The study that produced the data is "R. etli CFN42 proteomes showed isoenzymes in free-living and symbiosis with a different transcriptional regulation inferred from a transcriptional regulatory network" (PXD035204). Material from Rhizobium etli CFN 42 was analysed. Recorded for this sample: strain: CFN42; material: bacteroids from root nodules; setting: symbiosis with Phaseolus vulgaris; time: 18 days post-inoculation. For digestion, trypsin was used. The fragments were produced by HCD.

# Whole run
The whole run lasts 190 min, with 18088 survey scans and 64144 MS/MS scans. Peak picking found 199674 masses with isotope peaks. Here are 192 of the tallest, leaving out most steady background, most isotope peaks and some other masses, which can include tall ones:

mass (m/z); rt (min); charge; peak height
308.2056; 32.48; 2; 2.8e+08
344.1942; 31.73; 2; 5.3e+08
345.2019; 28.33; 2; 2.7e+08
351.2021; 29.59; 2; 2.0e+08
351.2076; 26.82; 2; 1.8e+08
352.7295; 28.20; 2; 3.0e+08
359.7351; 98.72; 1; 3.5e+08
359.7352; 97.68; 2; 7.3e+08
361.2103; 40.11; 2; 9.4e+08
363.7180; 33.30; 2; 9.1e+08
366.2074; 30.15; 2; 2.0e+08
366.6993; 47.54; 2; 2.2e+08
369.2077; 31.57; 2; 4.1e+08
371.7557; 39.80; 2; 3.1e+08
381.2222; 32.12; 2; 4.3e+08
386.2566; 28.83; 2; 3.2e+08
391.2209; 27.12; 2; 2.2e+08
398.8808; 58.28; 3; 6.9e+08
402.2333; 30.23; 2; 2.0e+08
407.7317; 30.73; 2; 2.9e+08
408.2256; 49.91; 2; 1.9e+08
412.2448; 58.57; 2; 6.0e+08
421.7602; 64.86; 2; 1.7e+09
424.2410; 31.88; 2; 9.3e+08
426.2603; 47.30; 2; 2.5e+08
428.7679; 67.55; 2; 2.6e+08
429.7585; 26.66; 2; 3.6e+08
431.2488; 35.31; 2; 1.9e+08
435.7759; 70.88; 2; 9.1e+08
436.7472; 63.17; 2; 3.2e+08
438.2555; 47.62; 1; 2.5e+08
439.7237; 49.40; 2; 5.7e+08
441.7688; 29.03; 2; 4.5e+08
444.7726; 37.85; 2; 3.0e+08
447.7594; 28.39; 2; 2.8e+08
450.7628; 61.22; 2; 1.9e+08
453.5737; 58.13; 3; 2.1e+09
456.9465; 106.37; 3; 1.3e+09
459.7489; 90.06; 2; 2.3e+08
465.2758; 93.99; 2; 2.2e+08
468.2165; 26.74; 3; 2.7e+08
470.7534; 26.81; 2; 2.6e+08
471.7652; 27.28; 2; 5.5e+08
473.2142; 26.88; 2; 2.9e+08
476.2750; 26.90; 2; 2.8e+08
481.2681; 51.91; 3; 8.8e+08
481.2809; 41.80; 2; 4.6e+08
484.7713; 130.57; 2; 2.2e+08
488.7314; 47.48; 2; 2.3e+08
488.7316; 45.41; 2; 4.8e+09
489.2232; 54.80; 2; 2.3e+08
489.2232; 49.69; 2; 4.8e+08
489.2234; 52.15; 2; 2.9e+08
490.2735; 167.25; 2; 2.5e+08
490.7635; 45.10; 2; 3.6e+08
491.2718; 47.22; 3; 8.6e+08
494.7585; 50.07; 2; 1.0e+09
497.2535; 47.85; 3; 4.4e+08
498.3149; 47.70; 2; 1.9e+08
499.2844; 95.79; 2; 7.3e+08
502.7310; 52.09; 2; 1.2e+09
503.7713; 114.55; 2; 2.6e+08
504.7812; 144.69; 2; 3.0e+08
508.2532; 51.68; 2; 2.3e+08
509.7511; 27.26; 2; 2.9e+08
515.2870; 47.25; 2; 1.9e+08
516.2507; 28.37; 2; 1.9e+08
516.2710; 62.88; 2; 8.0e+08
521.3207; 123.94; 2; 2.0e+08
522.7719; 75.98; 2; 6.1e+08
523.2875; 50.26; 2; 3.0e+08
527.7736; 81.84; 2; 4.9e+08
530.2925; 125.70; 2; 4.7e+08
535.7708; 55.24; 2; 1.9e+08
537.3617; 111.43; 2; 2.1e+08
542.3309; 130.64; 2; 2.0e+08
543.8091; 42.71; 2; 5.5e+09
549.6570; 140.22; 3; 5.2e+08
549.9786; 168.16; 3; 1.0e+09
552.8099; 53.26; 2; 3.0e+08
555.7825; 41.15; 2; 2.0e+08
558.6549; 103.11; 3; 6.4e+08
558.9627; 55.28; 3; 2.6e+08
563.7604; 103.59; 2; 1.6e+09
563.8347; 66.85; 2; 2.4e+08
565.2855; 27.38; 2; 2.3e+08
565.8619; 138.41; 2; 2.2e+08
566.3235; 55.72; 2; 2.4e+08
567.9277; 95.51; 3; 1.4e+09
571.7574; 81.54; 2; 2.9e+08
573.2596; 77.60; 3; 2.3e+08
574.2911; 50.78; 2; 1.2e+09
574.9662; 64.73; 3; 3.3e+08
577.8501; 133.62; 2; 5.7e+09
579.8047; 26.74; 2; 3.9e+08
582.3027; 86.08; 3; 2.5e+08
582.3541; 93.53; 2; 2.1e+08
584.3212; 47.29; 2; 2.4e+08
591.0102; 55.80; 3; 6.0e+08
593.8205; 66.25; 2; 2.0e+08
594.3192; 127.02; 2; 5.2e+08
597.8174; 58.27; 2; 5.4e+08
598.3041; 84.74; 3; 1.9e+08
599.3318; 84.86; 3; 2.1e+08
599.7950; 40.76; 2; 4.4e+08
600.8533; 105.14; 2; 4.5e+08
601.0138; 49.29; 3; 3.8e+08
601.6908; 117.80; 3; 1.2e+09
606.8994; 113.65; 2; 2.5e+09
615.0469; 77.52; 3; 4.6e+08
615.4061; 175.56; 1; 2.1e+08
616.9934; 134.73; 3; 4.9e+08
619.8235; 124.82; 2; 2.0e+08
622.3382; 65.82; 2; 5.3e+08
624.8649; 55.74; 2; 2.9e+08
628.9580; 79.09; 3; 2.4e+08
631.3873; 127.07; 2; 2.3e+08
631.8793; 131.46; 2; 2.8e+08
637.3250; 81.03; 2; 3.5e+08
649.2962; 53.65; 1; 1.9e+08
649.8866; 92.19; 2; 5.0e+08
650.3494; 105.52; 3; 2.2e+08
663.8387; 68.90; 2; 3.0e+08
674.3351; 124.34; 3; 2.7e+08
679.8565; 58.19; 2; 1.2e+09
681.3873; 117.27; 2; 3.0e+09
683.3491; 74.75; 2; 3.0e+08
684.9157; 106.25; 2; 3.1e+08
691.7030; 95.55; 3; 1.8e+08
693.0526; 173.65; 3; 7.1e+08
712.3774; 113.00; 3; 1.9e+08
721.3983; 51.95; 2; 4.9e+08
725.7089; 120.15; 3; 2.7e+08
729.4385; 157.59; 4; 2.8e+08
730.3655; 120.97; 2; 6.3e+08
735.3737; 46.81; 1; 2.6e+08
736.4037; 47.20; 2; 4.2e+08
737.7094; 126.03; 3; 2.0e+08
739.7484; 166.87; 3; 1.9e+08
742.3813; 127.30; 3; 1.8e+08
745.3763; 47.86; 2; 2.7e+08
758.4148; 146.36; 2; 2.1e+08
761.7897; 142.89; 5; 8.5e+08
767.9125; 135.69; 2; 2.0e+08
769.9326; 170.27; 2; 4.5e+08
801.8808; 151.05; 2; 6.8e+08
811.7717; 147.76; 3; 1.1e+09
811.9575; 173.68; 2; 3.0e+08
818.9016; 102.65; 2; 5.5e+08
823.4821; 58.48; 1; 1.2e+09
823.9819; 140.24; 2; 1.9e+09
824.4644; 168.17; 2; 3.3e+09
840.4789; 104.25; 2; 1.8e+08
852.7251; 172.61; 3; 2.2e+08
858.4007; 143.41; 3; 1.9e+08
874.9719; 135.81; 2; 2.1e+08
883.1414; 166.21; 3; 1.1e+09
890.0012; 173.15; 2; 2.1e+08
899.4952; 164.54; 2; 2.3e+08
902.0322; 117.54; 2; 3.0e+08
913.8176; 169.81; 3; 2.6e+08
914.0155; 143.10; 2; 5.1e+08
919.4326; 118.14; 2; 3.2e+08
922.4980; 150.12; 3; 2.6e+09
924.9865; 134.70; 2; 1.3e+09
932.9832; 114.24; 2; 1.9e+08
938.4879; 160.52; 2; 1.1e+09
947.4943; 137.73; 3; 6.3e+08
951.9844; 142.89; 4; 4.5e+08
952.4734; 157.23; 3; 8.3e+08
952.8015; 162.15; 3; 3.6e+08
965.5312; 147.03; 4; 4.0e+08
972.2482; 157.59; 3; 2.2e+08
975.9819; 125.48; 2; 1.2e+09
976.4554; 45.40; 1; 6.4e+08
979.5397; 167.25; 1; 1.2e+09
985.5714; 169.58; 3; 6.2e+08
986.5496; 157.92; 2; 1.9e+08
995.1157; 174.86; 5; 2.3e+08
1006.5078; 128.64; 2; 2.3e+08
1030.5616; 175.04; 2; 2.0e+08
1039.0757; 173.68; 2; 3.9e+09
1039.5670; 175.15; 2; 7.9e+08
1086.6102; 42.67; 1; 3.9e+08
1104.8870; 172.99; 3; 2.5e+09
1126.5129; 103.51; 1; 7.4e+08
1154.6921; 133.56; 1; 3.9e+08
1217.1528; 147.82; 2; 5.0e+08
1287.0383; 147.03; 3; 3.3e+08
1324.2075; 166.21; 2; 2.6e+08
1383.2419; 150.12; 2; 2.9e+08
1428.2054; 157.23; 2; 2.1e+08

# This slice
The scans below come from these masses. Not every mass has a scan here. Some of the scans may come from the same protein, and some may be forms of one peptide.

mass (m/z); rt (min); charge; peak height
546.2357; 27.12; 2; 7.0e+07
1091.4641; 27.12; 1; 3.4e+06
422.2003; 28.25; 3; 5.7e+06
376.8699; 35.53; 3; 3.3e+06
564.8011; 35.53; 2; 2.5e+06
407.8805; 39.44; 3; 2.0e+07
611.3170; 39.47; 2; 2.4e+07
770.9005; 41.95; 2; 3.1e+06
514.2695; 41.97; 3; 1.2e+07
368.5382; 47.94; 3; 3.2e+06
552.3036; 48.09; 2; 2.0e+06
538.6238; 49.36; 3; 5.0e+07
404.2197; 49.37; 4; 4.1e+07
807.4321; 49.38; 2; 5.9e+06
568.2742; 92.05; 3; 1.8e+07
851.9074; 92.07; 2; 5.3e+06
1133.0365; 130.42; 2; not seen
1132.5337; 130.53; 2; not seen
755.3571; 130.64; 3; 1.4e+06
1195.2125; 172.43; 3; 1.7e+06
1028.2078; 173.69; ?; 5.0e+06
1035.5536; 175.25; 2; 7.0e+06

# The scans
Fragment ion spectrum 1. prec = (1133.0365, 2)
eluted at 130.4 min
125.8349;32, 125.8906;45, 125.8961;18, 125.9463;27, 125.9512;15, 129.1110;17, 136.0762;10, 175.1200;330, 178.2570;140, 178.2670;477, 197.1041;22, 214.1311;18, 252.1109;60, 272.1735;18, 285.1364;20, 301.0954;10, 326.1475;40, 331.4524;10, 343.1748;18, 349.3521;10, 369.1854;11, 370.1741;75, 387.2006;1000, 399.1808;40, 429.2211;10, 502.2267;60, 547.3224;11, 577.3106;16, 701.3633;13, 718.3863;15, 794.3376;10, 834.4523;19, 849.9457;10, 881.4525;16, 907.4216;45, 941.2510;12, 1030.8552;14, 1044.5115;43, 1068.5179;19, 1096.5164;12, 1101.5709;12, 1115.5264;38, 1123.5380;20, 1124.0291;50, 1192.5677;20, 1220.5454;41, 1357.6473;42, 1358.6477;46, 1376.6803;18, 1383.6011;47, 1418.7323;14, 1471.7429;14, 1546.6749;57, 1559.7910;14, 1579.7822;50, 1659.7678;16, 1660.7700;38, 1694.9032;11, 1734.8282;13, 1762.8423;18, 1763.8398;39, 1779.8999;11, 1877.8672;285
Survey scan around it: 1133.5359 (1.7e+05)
Fragment annotation: 136.08 imm(Y), 175.12 y1, 197.10 b2-17, 214.13 b2, 326.15 b3-17, 343.17 b3, 369.19 y3-18, 370.17 y3-17, 387.20 y3, 502.23 y4, 701.36 b6-17, 718.39 b6, 794.34 y6, 881.45 b7, 907.42 y7, 1044.51 b8, 1123.54 precursor-18^2, 1124.03 precursor-17^2, 1220.55 y10, 1357.65 b11, 1358.65 b11 iso1, 1383.60 y11, 1546.67 y12, 1659.77 y13, 1660.77 y13 iso1, 1762.84 b14, 1763.84 b14 iso1, 1877.87 b15
Leading candidate: GREYVLYYSPELYEDPDR as its M+1 isotope, probability 99%
From: Outer membrane protein, OmpA family (RHE_CH02417, Q2K7J1)

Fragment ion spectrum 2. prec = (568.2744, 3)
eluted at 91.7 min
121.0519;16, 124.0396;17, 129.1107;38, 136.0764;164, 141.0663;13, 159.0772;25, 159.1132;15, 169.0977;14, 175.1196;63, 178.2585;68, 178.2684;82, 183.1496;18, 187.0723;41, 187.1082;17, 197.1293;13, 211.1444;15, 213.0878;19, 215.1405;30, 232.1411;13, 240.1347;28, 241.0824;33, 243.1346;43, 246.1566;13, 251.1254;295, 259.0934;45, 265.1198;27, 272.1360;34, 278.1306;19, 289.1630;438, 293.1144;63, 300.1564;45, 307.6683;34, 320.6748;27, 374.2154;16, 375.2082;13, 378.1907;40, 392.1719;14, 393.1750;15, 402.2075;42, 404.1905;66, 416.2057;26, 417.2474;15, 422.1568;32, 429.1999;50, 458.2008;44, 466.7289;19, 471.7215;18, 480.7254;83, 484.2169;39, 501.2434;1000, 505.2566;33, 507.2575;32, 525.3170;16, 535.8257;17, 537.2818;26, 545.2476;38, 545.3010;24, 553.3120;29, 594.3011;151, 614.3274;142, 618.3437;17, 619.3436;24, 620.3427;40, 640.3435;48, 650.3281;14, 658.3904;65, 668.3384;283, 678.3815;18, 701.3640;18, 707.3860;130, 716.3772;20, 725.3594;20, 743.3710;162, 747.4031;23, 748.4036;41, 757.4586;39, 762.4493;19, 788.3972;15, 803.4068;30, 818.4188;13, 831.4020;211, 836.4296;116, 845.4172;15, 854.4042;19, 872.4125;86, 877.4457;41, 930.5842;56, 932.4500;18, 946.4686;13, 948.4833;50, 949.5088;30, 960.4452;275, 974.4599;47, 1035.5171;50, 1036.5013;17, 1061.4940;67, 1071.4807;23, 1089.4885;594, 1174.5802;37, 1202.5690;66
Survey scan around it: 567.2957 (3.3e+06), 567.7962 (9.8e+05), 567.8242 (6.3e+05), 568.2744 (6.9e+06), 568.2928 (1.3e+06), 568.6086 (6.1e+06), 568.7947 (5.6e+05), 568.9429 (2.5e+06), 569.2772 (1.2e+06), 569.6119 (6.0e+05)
Fragment annotation: 136.08 imm(Y), 159.08 internal-GE-28, 175.12 y1, 183.15 internal-PI-28, 187.07 internal-GE, 211.14 internal-PI, 213.09 internal-PD, 215.14 internal-EL-28, 241.08 internal-EE-18, 243.13 internal-EL, 251.13 y4^2, 259.09 internal-EE, 265.12 internal-YE-28, 272.14 y2-17, 278.13 b5^2, 289.16 y2, 293.11 internal-YE, 307.67 y5^2, 404.19 y3, 416.21 b7^2, 422.16 internal-YEE, 458.20 b4, 471.72 b8-18^2, 480.73 b8^2, 484.22 y4-17, 501.24 y4, 545.25 b9^2, 614.33 y5, 640.34 a6, 650.33 b6-18, 668.34 b6, 701.36 y11^2, 725.36 y6-18, 743.37 y6, 803.41 a7, 831.40 b7, 854.40 y7-18, 872.41 y7, 932.45 a8, 960.45 b8, 1061.49 a9, 1071.48 b9-18, 1089.49 b9, 1174.58 a10, 1202.57 b10
Leading candidate: DGERPIYEELPDNR, probability 99%
From: Outer membrane protein, OmpA family (RHE_CH02417, Q2K7J1)

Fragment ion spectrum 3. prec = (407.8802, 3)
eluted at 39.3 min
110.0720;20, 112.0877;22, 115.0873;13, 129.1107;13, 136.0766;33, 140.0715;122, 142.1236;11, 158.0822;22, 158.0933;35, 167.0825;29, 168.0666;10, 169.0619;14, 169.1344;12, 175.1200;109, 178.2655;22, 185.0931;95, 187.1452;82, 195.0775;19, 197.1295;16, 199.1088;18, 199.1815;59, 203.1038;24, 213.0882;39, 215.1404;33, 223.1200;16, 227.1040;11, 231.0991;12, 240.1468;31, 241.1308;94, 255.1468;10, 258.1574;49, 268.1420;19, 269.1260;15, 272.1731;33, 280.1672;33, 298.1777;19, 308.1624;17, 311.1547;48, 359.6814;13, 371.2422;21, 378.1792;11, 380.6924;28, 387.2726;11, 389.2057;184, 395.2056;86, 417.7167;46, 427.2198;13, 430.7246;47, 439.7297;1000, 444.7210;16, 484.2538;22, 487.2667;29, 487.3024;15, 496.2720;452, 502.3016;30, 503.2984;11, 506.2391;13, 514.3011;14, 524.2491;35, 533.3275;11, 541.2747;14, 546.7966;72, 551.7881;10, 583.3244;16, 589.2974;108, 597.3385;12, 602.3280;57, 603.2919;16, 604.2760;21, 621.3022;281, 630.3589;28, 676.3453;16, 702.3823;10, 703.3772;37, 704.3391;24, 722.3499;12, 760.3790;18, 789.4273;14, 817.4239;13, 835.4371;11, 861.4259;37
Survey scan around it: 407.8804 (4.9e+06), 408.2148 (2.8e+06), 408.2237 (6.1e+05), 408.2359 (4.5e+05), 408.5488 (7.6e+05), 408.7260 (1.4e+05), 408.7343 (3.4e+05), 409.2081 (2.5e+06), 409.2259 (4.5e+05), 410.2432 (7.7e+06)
Fragment annotation: 112.09 imm(R-17), 136.08 imm(Y), 158.09 y1-17, 175.12 y1, 187.15 internal-TI-28, 197.13 internal-TI-18, 199.11 internal-PE-28, 203.10 a2, 213.09 b2-18, 215.14 internal-TI, 227.10 internal-PE, 231.10 b2, 240.15 internal-TR-18, 258.16 internal-TR, 311.15 y5^2, 371.24 internal-ITR, 378.18 y3-17, 380.69 y6-17^2, 389.21 y6^2, 395.21 y3, 427.22 b4-18, 430.72 y7-18^2, 439.73 y7^2, 484.25 internal-TRPE, 487.27 y8-18^2, 496.27 y8^2, 506.24 y4-18, 524.25 y4, 546.80 y9^2, 583.32 b5-18, 603.29 y5-18, 604.28 y5-17, 621.30 y5, 760.38 y6-17, 861.43 y7-17
Leading candidate: ETITRPEGYR, probability 99%
From: Outer membrane protein, OmpA family (RHE_CH02417, Q2K7J1)

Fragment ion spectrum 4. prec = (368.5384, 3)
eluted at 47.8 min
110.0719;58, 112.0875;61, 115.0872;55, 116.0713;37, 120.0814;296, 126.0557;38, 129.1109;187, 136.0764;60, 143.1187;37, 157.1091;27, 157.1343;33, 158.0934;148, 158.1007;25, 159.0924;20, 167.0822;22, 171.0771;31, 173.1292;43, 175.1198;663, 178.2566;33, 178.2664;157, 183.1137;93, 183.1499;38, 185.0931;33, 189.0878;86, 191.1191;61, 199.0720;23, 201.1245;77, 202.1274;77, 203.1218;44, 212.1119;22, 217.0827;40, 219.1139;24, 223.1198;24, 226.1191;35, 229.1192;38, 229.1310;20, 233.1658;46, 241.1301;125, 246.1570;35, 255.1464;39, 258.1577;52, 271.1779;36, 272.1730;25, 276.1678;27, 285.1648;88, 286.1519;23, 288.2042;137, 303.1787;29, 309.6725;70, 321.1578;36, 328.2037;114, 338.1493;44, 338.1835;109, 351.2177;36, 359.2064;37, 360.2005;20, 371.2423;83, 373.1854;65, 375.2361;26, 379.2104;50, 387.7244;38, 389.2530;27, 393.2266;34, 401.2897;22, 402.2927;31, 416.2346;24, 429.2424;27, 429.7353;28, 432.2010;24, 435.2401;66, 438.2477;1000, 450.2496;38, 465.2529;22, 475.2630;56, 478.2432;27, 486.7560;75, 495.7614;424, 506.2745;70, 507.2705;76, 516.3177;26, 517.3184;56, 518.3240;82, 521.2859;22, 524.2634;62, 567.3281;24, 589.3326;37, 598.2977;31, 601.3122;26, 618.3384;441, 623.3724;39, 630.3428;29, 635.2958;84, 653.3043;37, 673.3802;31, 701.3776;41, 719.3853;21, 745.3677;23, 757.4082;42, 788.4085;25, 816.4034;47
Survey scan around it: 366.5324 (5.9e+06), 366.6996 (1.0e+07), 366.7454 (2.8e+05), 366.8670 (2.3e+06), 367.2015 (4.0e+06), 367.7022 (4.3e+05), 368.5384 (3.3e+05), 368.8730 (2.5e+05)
Fragment annotation: 112.09 imm(R-17), 120.08 imm(F), 157.11 y1-18, 158.09 y1-17, 175.12 y1, 189.09 internal-DT-28, 191.12 internal-FA-28, 199.07 internal-DT-18, 201.12 a2, 217.08 internal-DT, 219.11 internal-FA, 226.12 internal-PQ, 229.12 b2, 229.13 y2-17, 246.16 y2, 258.16 internal-TR, 309.67 y5^2, 373.19 internal-DTR, 379.21 y6-17^2, 387.72 y6^2, 393.23 y3, 429.24 y7-18^2, 438.25 y7^2, 465.25 b8^2, 486.76 y8-18^2, 495.76 y8^2, 521.29 y4, 601.31 y5-17, 618.34 y5, 757.41 y6-17
Leading candidate: LDTRPQFAR, probability 99%
From: Outer membrane protein, OmpA family (RHE_CH02417, Q2K7J1)

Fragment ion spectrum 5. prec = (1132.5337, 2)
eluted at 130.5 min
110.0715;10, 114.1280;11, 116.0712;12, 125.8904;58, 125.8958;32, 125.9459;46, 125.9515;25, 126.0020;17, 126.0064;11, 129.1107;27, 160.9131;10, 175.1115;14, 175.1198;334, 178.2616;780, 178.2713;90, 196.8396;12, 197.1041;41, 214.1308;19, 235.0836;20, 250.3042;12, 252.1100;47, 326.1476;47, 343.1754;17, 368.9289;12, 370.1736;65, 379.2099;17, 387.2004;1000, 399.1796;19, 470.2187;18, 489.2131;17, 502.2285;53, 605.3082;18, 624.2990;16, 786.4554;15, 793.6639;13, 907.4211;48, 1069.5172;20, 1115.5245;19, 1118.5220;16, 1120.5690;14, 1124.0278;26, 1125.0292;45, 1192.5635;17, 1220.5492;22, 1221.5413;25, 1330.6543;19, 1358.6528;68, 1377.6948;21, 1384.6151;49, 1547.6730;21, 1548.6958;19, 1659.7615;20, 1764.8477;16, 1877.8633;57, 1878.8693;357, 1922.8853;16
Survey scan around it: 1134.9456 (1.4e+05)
Fragment annotation: 175.12 y1, 197.10 b2-17, 214.13 b2, 326.15 b3-17, 343.18 b3, 370.17 y3-17, 387.20 y3, 489.21 b4-17, 502.23 y4, 605.31 b5, 907.42 y7, 1124.03 precursor-17^2, 1220.55 y10, 1659.76 y13, 1877.86 b15
Leading candidate: GREYVLYYSPELYEDPDR, probability 90%
From: Outer membrane protein, OmpA family (RHE_CH02417, Q2K7J1)

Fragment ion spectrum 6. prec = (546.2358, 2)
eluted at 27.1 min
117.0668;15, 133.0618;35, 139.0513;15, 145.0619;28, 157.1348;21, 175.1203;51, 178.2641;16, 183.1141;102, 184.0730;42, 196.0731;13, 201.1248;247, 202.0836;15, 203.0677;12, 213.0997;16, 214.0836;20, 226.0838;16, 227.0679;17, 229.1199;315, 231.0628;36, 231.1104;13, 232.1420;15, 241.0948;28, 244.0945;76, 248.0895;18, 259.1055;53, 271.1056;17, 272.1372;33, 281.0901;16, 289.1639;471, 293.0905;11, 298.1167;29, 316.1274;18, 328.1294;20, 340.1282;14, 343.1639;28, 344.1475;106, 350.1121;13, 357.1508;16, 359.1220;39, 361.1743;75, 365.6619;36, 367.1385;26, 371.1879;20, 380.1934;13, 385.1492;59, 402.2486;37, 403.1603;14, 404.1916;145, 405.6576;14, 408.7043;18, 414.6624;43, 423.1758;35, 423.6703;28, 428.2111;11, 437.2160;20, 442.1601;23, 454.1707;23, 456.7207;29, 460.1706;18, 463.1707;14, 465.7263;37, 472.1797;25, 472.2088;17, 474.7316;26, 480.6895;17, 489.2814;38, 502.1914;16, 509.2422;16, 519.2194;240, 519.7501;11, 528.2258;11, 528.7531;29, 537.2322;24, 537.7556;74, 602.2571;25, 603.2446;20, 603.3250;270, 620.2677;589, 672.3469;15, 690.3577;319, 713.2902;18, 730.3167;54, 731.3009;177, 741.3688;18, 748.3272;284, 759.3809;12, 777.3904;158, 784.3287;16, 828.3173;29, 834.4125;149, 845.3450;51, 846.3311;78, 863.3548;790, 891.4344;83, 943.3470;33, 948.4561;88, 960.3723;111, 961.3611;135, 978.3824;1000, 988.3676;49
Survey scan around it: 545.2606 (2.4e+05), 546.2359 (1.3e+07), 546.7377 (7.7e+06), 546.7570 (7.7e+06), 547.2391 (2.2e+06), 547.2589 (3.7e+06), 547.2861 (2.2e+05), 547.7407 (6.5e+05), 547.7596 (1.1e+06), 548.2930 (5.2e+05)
Fragment annotation: 175.12 y1, 201.12 a2, 203.07 internal-DD-28, 229.12 b2, 231.06 internal-DD, 244.09 internal-DQ, 272.14 y2-17, 289.16 y2, 344.15 b3, 359.12 internal-DDQ, 365.66 y6-18^2, 404.19 y3, 423.18 y7-18^2, 423.67 y7-17^2, 460.17 internal-DDQT, 472.21 b4, 480.69 y8-18^2, 502.19 y4-17, 519.22 y4, 537.23 precursor-18^2, 602.26 y5-18, 603.24 y5-17, 620.27 y5, 730.32 y6-18, 731.30 y6-17, 748.33 y6, 845.35 y7-18, 846.33 y7-17, 863.35 y7, 960.37 y8-18, 961.36 y8-17, 978.38 y8
Leading candidate: IDDQTDDNR, probability 99%
From: Outer membrane protein, OmpA family (RHE_CH02417, Q2K7J1)

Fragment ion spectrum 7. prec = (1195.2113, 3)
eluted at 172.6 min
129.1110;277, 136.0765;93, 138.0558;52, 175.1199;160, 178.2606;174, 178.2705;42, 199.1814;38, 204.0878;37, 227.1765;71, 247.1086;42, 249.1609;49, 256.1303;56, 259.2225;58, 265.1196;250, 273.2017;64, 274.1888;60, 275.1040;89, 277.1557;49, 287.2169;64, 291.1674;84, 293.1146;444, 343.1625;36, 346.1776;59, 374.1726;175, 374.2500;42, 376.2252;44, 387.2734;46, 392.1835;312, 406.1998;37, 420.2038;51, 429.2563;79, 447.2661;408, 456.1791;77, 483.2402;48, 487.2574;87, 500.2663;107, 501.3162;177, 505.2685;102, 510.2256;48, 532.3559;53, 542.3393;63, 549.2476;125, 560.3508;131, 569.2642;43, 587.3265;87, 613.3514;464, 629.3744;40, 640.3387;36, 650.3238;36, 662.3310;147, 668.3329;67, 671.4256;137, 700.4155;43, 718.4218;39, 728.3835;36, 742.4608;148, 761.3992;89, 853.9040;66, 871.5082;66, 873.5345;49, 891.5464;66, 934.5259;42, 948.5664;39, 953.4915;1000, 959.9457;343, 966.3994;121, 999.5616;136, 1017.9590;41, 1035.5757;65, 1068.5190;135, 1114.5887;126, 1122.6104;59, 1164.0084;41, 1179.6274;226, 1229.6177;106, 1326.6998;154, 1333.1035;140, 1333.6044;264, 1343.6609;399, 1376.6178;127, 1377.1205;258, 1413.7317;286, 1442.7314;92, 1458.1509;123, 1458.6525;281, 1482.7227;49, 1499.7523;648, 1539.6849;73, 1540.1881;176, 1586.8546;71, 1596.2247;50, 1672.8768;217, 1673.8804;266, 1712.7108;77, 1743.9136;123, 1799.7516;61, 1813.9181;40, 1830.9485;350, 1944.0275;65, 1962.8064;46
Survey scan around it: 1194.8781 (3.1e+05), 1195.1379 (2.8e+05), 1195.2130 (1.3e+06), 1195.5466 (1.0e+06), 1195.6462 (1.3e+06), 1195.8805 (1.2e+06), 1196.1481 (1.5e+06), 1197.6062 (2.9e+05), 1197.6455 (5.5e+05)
Fragment annotation: 136.08 imm(Y), 175.12 y1, 265.12 a2, 275.10 b2-18, 293.11 b2, 374.17 b3-18, 376.23 internal-YVL, 392.18 b3, 406.20 internal-ELY, 483.24 y4-17, 487.26 b4-18, 500.27 y4, 505.27 b4, 613.35 y5, 640.34 a5, 650.32 b5-18, 668.33 b5, 728.38 y6, 853.90 y15^2, 953.49 y9, 959.95 y17^2, 1068.52 y10, 1333.10 y23^2, 1333.60 y23^2 iso1, 1376.62 y24^2, 1377.12 y24^2 iso1, 1458.15 y25^2, 1458.65 y25^2 iso1, 1539.68 y26^2, 1540.19 y26^2 iso1, 1596.22 y27^2
Leading candidate: EYVLYYSPELYEDPDRGYFDDPGADLPPMR as its M+1 isotope, probability 90%
From: Outer membrane protein, OmpA family (RHE_CH02417, Q2K7J1)

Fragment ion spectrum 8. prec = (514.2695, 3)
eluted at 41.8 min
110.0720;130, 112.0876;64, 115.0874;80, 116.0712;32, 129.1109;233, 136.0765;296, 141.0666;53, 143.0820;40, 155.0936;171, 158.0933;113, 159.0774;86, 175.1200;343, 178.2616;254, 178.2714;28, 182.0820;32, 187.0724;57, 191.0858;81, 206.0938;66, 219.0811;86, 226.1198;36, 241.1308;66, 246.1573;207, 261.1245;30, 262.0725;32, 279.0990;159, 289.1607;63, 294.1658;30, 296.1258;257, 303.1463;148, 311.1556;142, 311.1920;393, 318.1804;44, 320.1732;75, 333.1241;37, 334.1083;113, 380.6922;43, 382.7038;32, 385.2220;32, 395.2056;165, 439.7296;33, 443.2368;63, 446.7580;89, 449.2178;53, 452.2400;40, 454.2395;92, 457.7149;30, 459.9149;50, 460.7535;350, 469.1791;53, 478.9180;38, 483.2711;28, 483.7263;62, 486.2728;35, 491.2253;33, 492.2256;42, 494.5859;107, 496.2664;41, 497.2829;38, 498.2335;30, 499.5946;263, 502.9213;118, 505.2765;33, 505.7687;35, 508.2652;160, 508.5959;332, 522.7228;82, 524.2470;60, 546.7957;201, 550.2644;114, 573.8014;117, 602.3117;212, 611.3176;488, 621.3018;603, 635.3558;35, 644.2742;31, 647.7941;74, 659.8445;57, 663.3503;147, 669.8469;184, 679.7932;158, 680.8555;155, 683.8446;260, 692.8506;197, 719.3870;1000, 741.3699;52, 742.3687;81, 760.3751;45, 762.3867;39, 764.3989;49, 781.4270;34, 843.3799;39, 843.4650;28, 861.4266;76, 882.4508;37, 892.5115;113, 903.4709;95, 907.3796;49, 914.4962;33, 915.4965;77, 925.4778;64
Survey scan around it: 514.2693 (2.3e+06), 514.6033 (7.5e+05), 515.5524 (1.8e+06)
Against scan 3, the neutral mass is about 319.17 Da heavier. Recurring here: scan 3's y1, y3, y4, y5, y5^2, y7^2 and y9^2. Moved by the same mass: that scan's b2 to 550.26 (b4 here).
Fragment annotation: 112.09 imm(R-17), 136.08 imm(Y), 158.09 y1-17, 159.08 internal-EG-28, 175.12 y1, 187.07 internal-EG, 303.15 b2-17, 311.16 y5^2, 320.17 b2, 380.69 y6-17^2, 382.70 b6^2, 395.21 y3, 439.73 y7^2, 449.22 b3, 452.24 b7-17^2, 459.91 y11^3, 460.75 b7^2, 508.27 precursor-18^3, 508.60 precursor-17^3, 524.25 y4, 546.80 y9^2, 550.26 b4, 573.80 b9^2, 602.31 b10^2, 611.32 y10^2, 621.30 y5, 635.36 a5, 663.35 b5, 680.86 y11-17^2, 683.84 b11^2, 760.38 y6-17, 764.40 b6, 861.43 y7-17, 903.47 b7-17
Leading candidate: YRETITRPEGYR, probability 99%
From: Outer membrane protein, OmpA family (RHE_CH02417, Q2K7J1)

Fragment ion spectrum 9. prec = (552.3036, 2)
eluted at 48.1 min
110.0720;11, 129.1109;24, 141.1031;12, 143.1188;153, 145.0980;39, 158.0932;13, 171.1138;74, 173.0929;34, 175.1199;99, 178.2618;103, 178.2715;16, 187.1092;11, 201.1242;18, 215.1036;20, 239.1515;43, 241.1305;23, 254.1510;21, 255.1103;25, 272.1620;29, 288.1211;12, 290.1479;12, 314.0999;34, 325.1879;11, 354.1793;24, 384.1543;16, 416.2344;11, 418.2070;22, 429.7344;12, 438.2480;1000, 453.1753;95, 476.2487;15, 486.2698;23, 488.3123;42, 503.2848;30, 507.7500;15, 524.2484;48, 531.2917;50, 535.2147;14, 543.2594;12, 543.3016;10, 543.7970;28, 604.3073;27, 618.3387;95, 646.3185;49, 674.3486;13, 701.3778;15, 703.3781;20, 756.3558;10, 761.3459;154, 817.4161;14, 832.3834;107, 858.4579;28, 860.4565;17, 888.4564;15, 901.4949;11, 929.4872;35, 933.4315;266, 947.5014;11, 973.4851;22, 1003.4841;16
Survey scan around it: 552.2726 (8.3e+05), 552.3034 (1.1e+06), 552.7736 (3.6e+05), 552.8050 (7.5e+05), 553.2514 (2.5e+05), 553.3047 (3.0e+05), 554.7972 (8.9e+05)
The same neutral mass as scan 4, at another charge and at about the same time. The peaks in common include scan 4's y1, y5 and y7^2.
Fragment annotation: 158.09 y1-17, 175.12 y1, 201.12 a2, 438.25 y7^2, 486.27 b4, 543.30 precursor-18^2, 543.80 precursor-17^2, 618.34 y5, 858.46 b7, 901.49 a8, 929.49 b8, 973.49 y8-17
Leading candidate: LDTRPQFAR, probability 90%
From: Outer membrane protein, OmpA family (RHE_CH02417, Q2K7J1)

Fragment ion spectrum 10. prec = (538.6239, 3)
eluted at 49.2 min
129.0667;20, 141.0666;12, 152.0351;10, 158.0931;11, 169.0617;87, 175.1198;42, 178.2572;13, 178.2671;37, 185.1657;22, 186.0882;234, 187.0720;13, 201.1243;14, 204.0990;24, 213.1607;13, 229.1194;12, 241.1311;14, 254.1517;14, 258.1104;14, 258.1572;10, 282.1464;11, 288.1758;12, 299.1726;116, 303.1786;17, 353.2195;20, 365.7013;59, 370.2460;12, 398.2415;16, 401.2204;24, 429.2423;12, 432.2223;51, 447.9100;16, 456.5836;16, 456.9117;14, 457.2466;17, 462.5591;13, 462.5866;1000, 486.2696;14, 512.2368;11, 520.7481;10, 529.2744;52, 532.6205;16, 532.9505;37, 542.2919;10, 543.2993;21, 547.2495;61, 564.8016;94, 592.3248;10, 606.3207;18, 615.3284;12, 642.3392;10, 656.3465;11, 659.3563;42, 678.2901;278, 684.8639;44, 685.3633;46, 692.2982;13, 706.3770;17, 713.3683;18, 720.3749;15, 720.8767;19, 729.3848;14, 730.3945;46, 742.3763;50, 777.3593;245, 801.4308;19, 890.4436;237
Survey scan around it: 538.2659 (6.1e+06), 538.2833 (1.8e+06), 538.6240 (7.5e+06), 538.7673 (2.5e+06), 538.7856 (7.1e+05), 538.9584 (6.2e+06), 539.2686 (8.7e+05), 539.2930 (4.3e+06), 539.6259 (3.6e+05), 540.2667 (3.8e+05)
Compared with scan 4, the neutral mass is about 510.26 Da heavier. Shared peaks include that scan's b2 and y1. Moved by the same mass, divided by the ion's charge: scan 4's b8^2 to 720.37 (b13^2 here), y5^2 to 564.80 (y10^2 here).
Fragment annotation: 158.09 y1-17, 175.12 y1, 201.12 a2, 229.12 b2, 303.18 y3, 432.22 y4, 462.59 y12^3, 486.27 b4, 529.27 y5, 532.62 precursor-18^3, 532.95 precursor-17^3, 543.30 b9^2, 564.80 y10^2, 656.35 b11^2, 684.86 b12^2, 685.36 b12^2 iso1, 720.37 b13^2, 720.88 b13^2 iso1, 742.38 y13-17^2
Leading candidate: LDTRPQFARPEGAR, probability 98%
From: Outer membrane protein, OmpA family (RHE_CH02417, Q2K7J1)
Probably co-isolated: GQLVMDQER, 2+, precursor 538.27. Ions: 186.09 b2, 299.17 b3, 398.24 b4, 547.25 y4, 678.29 y5, 777.36 y6, 890.44 y7

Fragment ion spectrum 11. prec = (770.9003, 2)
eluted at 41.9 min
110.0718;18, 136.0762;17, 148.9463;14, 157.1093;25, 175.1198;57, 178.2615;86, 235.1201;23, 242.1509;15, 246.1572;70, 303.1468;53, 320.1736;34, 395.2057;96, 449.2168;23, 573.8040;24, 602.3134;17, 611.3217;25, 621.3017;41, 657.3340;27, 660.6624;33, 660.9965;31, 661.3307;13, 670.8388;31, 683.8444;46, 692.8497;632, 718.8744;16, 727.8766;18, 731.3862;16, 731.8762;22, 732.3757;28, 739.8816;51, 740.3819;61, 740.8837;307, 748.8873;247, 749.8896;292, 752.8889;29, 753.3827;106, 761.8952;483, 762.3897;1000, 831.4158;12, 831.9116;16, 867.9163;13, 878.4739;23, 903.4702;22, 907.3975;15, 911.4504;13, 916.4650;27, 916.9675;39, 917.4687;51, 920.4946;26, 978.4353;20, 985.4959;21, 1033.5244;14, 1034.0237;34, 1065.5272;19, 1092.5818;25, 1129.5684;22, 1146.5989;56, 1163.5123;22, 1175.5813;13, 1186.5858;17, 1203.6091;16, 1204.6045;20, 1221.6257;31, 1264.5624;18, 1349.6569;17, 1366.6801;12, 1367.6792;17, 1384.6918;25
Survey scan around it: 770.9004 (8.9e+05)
The same neutral mass as scan 8, in a different charge state and at about the same time. The peaks in common include scan 8's b3, b9^2, b10^2, b11^2, y1, y3, y5 and y10^2.
Fragment annotation: 136.08 imm(Y), 157.11 y1-18, 175.12 y1, 303.15 b2-17, 320.17 b2, 395.21 y3, 449.22 b3, 573.80 b9^2, 602.31 b10^2, 611.32 y10^2, 621.30 y5, 683.84 b11^2, 761.90 precursor-18^2, 762.39 precursor-17^2, 903.47 b7-17, 920.49 b7, 1092.58 y9, 1129.57 b9-17, 1146.60 b9, 1186.59 b10-17, 1203.61 b10, 1204.60 y10-17, 1221.63 y10, 1349.66 b11-17, 1366.68 b11, 1367.68 b11 iso1
Leading candidate: YRETITRPEGYR, probability 99%
From: Outer membrane protein, OmpA family (RHE_CH02417, Q2K7J1)

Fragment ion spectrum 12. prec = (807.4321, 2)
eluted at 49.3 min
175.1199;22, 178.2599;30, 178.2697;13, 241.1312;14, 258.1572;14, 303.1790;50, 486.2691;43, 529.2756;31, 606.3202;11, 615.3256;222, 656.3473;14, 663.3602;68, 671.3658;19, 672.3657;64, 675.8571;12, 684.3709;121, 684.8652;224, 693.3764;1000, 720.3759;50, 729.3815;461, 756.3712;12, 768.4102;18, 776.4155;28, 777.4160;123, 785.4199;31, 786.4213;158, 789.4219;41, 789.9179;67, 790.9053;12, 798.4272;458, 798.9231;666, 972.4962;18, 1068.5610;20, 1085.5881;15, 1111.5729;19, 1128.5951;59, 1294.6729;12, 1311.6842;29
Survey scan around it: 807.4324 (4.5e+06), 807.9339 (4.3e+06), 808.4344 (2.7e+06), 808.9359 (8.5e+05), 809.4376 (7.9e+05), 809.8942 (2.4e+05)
The same neutral mass as scan 10, in a different charge state and at about the same time. Shared peaks include that scan's b4, b11^2, b13^2, y1, y3 and y5.
Fragment annotation: 175.12 y1, 258.16 internal-TR, 303.18 y3, 486.27 b4, 529.28 y5, 656.35 b11^2, 675.86 b12-18^2, 684.37 y12-18^2, 693.38 y12^2, 720.38 b13^2, 798.43 precursor-18^2, 798.92 precursor-17^2, 1068.56 b9-17, 1085.59 b9, 1111.57 y10-17, 1128.60 y10, 1311.68 b11
Leading candidate: LDTRPQFARPEGAR, probability 90%
From: Outer membrane protein, OmpA family (RHE_CH02417, Q2K7J1)

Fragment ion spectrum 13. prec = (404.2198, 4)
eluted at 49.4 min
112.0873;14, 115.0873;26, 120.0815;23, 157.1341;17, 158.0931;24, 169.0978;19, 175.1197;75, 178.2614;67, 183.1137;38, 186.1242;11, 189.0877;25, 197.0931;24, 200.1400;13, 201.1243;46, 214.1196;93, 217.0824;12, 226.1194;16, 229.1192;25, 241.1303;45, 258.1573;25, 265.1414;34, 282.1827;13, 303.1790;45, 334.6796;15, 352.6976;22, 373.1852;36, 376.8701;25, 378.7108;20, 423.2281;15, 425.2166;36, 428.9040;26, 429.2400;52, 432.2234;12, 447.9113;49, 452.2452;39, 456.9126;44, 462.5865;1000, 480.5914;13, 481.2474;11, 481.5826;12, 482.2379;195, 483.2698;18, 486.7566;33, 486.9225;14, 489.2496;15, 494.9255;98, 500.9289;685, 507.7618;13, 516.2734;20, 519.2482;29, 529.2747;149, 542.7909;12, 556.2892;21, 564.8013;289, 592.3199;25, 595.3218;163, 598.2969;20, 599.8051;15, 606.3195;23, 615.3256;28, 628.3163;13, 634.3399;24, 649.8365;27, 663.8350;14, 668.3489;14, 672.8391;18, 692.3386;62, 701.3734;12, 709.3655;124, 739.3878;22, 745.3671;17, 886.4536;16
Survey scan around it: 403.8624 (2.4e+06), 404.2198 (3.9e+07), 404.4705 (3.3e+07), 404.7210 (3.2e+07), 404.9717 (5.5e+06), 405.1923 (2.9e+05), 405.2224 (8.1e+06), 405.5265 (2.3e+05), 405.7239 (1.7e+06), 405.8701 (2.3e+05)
Same neutral mass as scan 10, in a different charge state and at about the same time. The peaks in common include that scan's b2, y1, y3, y4, y5, y10^2 and y12^3.
Fragment annotation: 112.09 imm(R-17), 120.08 imm(F), 158.09 y1-17, 175.12 y1, 189.09 internal-DT-28, 201.12 a2, 217.08 internal-DT, 226.12 internal-PQ, 229.12 b2, 258.16 internal-TR, 265.14 y5^2, 303.18 y3, 334.68 y6-17^2, 373.19 internal-DTR, 376.87 y10^3, 378.71 y7^2, 428.90 y11^3, 432.22 y4, 452.25 y8^2, 462.59 y12^3, 480.59 b13^3, 483.27 internal-TRPQ, 500.93 y13^3, 507.76 y9-17^2, 516.27 y9^2, 529.27 y5, 556.29 y10-17^2, 564.80 y10^2, 634.34 y11-17^2, 668.35 y6-17, 739.39 y7-17, 886.45 y8-17
Leading candidate: LDTRPQFARPEGAR, probability 99%
From: Outer membrane protein, OmpA family (RHE_CH02417, Q2K7J1)
Probably co-isolated: VNIGSYR, 2+, precursor 404.72. Ions: 214.12 b2, 425.22 y3, 482.24 y4, 595.32 y5, 709.37 y6

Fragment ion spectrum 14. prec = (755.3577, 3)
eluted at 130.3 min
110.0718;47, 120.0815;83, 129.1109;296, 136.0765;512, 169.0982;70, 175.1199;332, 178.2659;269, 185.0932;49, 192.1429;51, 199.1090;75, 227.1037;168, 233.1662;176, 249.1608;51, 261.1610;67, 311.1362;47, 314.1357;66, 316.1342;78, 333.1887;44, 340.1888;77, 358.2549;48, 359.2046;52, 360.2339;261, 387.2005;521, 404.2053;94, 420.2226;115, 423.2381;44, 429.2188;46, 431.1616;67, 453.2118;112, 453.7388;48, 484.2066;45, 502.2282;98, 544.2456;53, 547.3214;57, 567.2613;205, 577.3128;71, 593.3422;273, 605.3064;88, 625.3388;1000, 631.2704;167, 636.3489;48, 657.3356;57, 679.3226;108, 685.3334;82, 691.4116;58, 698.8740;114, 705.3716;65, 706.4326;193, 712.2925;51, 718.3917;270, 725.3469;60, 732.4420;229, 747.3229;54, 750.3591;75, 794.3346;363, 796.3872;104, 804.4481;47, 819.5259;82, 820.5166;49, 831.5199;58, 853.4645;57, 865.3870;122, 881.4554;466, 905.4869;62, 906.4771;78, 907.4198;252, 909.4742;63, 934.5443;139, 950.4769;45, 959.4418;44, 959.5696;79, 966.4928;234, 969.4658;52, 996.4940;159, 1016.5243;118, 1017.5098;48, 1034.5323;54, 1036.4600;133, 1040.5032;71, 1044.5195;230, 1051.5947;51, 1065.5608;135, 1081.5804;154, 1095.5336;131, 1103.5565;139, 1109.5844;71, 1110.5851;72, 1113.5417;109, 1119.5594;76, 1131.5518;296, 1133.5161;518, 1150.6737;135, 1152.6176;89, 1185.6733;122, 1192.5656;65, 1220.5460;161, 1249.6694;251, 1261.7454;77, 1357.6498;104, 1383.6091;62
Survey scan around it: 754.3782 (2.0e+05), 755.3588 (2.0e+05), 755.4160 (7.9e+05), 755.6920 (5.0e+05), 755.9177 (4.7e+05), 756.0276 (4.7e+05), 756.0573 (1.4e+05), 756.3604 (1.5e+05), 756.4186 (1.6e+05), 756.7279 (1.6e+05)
The same neutral mass as scan 5, in a different charge state and at about the same time. Recurring here: scan 5's b5, y1, y3, y4, y7 and y10.
Fragment annotation: 136.08 imm(Y), 175.12 y1, 314.14 internal-SPE, 340.19 internal-PEL, 387.20 y3, 502.23 y4, 567.26 y9^2, 577.31 a5, 605.31 b5, 631.27 y5, 679.32 b11^2, 718.39 b6, 747.32 internal-PELYED, 794.33 y6, 853.46 a7, 881.46 b7, 907.42 y7, 1016.52 a8, 1036.46 y8, 1044.52 b8, 1103.56 a9, 1113.54 b9-18, 1131.55 b9, 1133.52 y9, 1220.55 y10, 1357.65 b11, 1383.61 y11
Leading candidate: GREYVLYYSPELYEDPDR, probability 99%
From: Outer membrane protein, OmpA family (RHE_CH02417, Q2K7J1)

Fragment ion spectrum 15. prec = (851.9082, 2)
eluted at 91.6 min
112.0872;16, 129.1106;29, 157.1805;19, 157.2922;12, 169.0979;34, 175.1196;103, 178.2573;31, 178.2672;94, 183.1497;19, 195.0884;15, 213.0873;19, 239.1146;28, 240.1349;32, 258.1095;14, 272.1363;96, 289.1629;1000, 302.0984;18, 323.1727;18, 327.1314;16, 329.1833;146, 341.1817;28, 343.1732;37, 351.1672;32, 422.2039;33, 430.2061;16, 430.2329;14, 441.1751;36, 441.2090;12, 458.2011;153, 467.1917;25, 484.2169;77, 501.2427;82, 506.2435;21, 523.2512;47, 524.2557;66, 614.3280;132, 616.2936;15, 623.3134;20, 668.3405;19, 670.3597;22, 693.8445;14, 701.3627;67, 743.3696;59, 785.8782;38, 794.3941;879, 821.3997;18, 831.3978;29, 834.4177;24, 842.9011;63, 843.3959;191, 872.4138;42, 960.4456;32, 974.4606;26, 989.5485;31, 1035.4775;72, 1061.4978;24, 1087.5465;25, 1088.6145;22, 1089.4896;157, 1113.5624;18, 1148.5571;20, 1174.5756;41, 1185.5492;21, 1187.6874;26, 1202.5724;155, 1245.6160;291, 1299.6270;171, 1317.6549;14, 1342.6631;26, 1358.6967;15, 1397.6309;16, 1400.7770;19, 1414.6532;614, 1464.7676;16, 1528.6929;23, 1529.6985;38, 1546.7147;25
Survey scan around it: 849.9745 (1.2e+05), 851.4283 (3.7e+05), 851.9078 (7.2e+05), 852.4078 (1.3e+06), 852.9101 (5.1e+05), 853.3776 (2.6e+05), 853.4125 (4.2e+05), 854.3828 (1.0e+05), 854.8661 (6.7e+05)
Same neutral mass as scan 2, at another charge and at about the same time. Shared peaks include scan 2's b10, y1, y2, y4, y5, y6, y7 and y11^2.
Fragment annotation: 112.09 imm(R-17), 175.12 y1, 213.09 internal-PD, 272.14 y2-17, 289.16 y2, 302.10 b3, 327.13 internal-PDN, 343.17 internal-GER, 430.21 a4, 441.18 b4-17, 458.20 b4, 484.22 y4-17, 501.24 y4, 614.33 y5, 623.31 y10^2, 668.34 b6, 701.36 y11^2, 743.37 y6, 785.88 y13-17^2, 794.39 y13^2, 831.40 b7, 842.90 precursor-18^2, 843.40 precursor-17^2, 872.41 y7, 960.45 b8, 1035.48 y8, 1061.50 a9, 1089.49 b9, 1148.56 y9, 1174.58 a10, 1185.55 b10-17, 1202.57 b10, 1245.62 y10, 1299.63 b11, 1397.63 b12-17, 1414.65 b12, 1528.69 b13, 1529.70 b13 iso1
Leading candidate: DGERPIYEELPDNR, probability 99%
From: Outer membrane protein, OmpA family (RHE_CH02417, Q2K7J1)

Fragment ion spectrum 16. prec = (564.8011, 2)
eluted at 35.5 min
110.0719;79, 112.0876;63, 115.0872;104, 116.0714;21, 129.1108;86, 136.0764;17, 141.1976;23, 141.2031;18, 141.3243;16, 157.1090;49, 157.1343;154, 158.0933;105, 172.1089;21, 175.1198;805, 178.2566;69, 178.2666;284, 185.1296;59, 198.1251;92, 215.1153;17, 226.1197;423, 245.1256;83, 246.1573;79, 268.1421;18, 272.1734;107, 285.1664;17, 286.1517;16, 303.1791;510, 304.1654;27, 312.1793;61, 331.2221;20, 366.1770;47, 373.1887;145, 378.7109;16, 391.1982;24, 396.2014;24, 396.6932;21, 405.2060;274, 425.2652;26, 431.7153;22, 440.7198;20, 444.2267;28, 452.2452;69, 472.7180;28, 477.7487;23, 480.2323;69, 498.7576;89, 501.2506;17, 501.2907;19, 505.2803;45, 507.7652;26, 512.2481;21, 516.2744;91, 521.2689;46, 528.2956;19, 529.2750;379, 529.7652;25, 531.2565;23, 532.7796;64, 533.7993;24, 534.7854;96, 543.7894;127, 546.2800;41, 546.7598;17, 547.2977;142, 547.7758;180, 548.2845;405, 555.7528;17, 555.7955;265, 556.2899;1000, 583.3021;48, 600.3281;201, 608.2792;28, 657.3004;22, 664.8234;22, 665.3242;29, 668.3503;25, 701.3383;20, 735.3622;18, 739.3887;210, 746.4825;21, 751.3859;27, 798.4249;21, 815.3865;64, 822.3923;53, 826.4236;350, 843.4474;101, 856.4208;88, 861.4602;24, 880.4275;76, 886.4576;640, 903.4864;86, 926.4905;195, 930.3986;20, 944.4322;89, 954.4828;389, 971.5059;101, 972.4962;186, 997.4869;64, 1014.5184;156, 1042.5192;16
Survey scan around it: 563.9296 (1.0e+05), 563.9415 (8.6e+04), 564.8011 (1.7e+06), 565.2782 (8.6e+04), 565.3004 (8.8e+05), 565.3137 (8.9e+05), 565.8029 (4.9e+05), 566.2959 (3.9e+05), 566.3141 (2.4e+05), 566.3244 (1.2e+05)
Against scan 12, the neutral mass is about 485.26 Da lighter. The peaks in common include that scan's y1, y3 and y5. Moved by the same mass, divided by the ion's charge: that scan's b9 to 600.33 (b5 here), b11 to 826.42 (b7 here), b13^2 to 477.75 (b9^2 here).
Fragment annotation: 112.09 imm(R-17), 157.11 y1-18, 158.09 y1-17, 175.12 y1, 198.13 a2, 226.12 b2, 246.16 y2, 285.17 y3-18, 286.15 y3-17, 303.18 y3, 373.19 b3, 378.71 y7^2, 405.21 b7-17^2, 444.23 b4, 452.25 y8^2, 477.75 b9^2, 507.77 y9-17^2, 512.25 y5-17, 516.27 y9^2, 529.28 y5, 555.80 precursor-18^2, 556.29 precursor-17^2, 583.30 b5-17, 600.33 b5, 668.35 y6-17, 739.39 y7-17, 798.42 a7, 826.42 b7, 886.46 y8-17, 903.49 y8, 926.49 a9, 954.48 b9, 1014.52 y9-17
Leading candidate: PQFARPEGAR, probability 99%
From: Outer membrane protein, OmpA family (RHE_CH02417, Q2K7J1)

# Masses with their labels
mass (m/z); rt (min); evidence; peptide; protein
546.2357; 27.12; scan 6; IDDQTDDNR; Outer membrane protein, OmpA family (Q2K7J1)
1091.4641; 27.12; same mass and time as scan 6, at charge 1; IDDQTDDNR; Outer membrane protein, OmpA family (Q2K7J1)
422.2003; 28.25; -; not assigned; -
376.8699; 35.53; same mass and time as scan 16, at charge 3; PQFARPEGAR; Outer membrane protein, OmpA family (Q2K7J1)
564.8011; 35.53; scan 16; PQFARPEGAR; Outer membrane protein, OmpA family (Q2K7J1)
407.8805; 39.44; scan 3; ETITRPEGYR; Outer membrane protein, OmpA family (Q2K7J1)
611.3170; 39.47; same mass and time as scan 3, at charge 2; ETITRPEGYR; Outer membrane protein, OmpA family (Q2K7J1)
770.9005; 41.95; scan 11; YRETITRPEGYR; Outer membrane protein, OmpA family (Q2K7J1)
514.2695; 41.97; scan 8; YRETITRPEGYR; Outer membrane protein, OmpA family (Q2K7J1)
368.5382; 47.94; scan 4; LDTRPQFAR; Outer membrane protein, OmpA family (Q2K7J1)
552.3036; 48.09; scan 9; LDTRPQFAR; Outer membrane protein, OmpA family (Q2K7J1)
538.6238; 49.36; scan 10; LDTRPQFARPEGAR; Outer membrane protein, OmpA family (Q2K7J1)
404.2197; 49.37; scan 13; LDTRPQFARPEGAR; Outer membrane protein, OmpA family (Q2K7J1)
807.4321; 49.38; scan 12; LDTRPQFARPEGAR; Outer membrane protein, OmpA family (Q2K7J1)
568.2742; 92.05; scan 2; DGERPIYEELPDNR; Outer membrane protein, OmpA family (Q2K7J1)
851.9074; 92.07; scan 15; DGERPIYEELPDNR; Outer membrane protein, OmpA family (Q2K7J1)
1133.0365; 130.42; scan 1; GREYVLYYSPELYEDPDR as its M+1 isotope; Outer membrane protein, OmpA family (Q2K7J1)
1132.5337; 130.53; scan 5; GREYVLYYSPELYEDPDR; Outer membrane protein, OmpA family (Q2K7J1)
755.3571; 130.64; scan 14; GREYVLYYSPELYEDPDR; Outer membrane protein, OmpA family (Q2K7J1)
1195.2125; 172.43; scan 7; EYVLYYSPELYEDPDRGYFDDPGADLPPMR as its M+1 isotope; Outer membrane protein, OmpA family (Q2K7J1)
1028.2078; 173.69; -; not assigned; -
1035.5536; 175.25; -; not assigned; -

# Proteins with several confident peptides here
- Scans 1, 2, 3, 4, 5, 6, 7, 8, 9, 10, 11, 12, 13, 14, 15 and 16: 9 peptides of Outer membrane protein, OmpA family (RHE_CH02417, Q2K7J1). These scans cover residues 441-463, 485-510 and 531-562 of its 738 residues.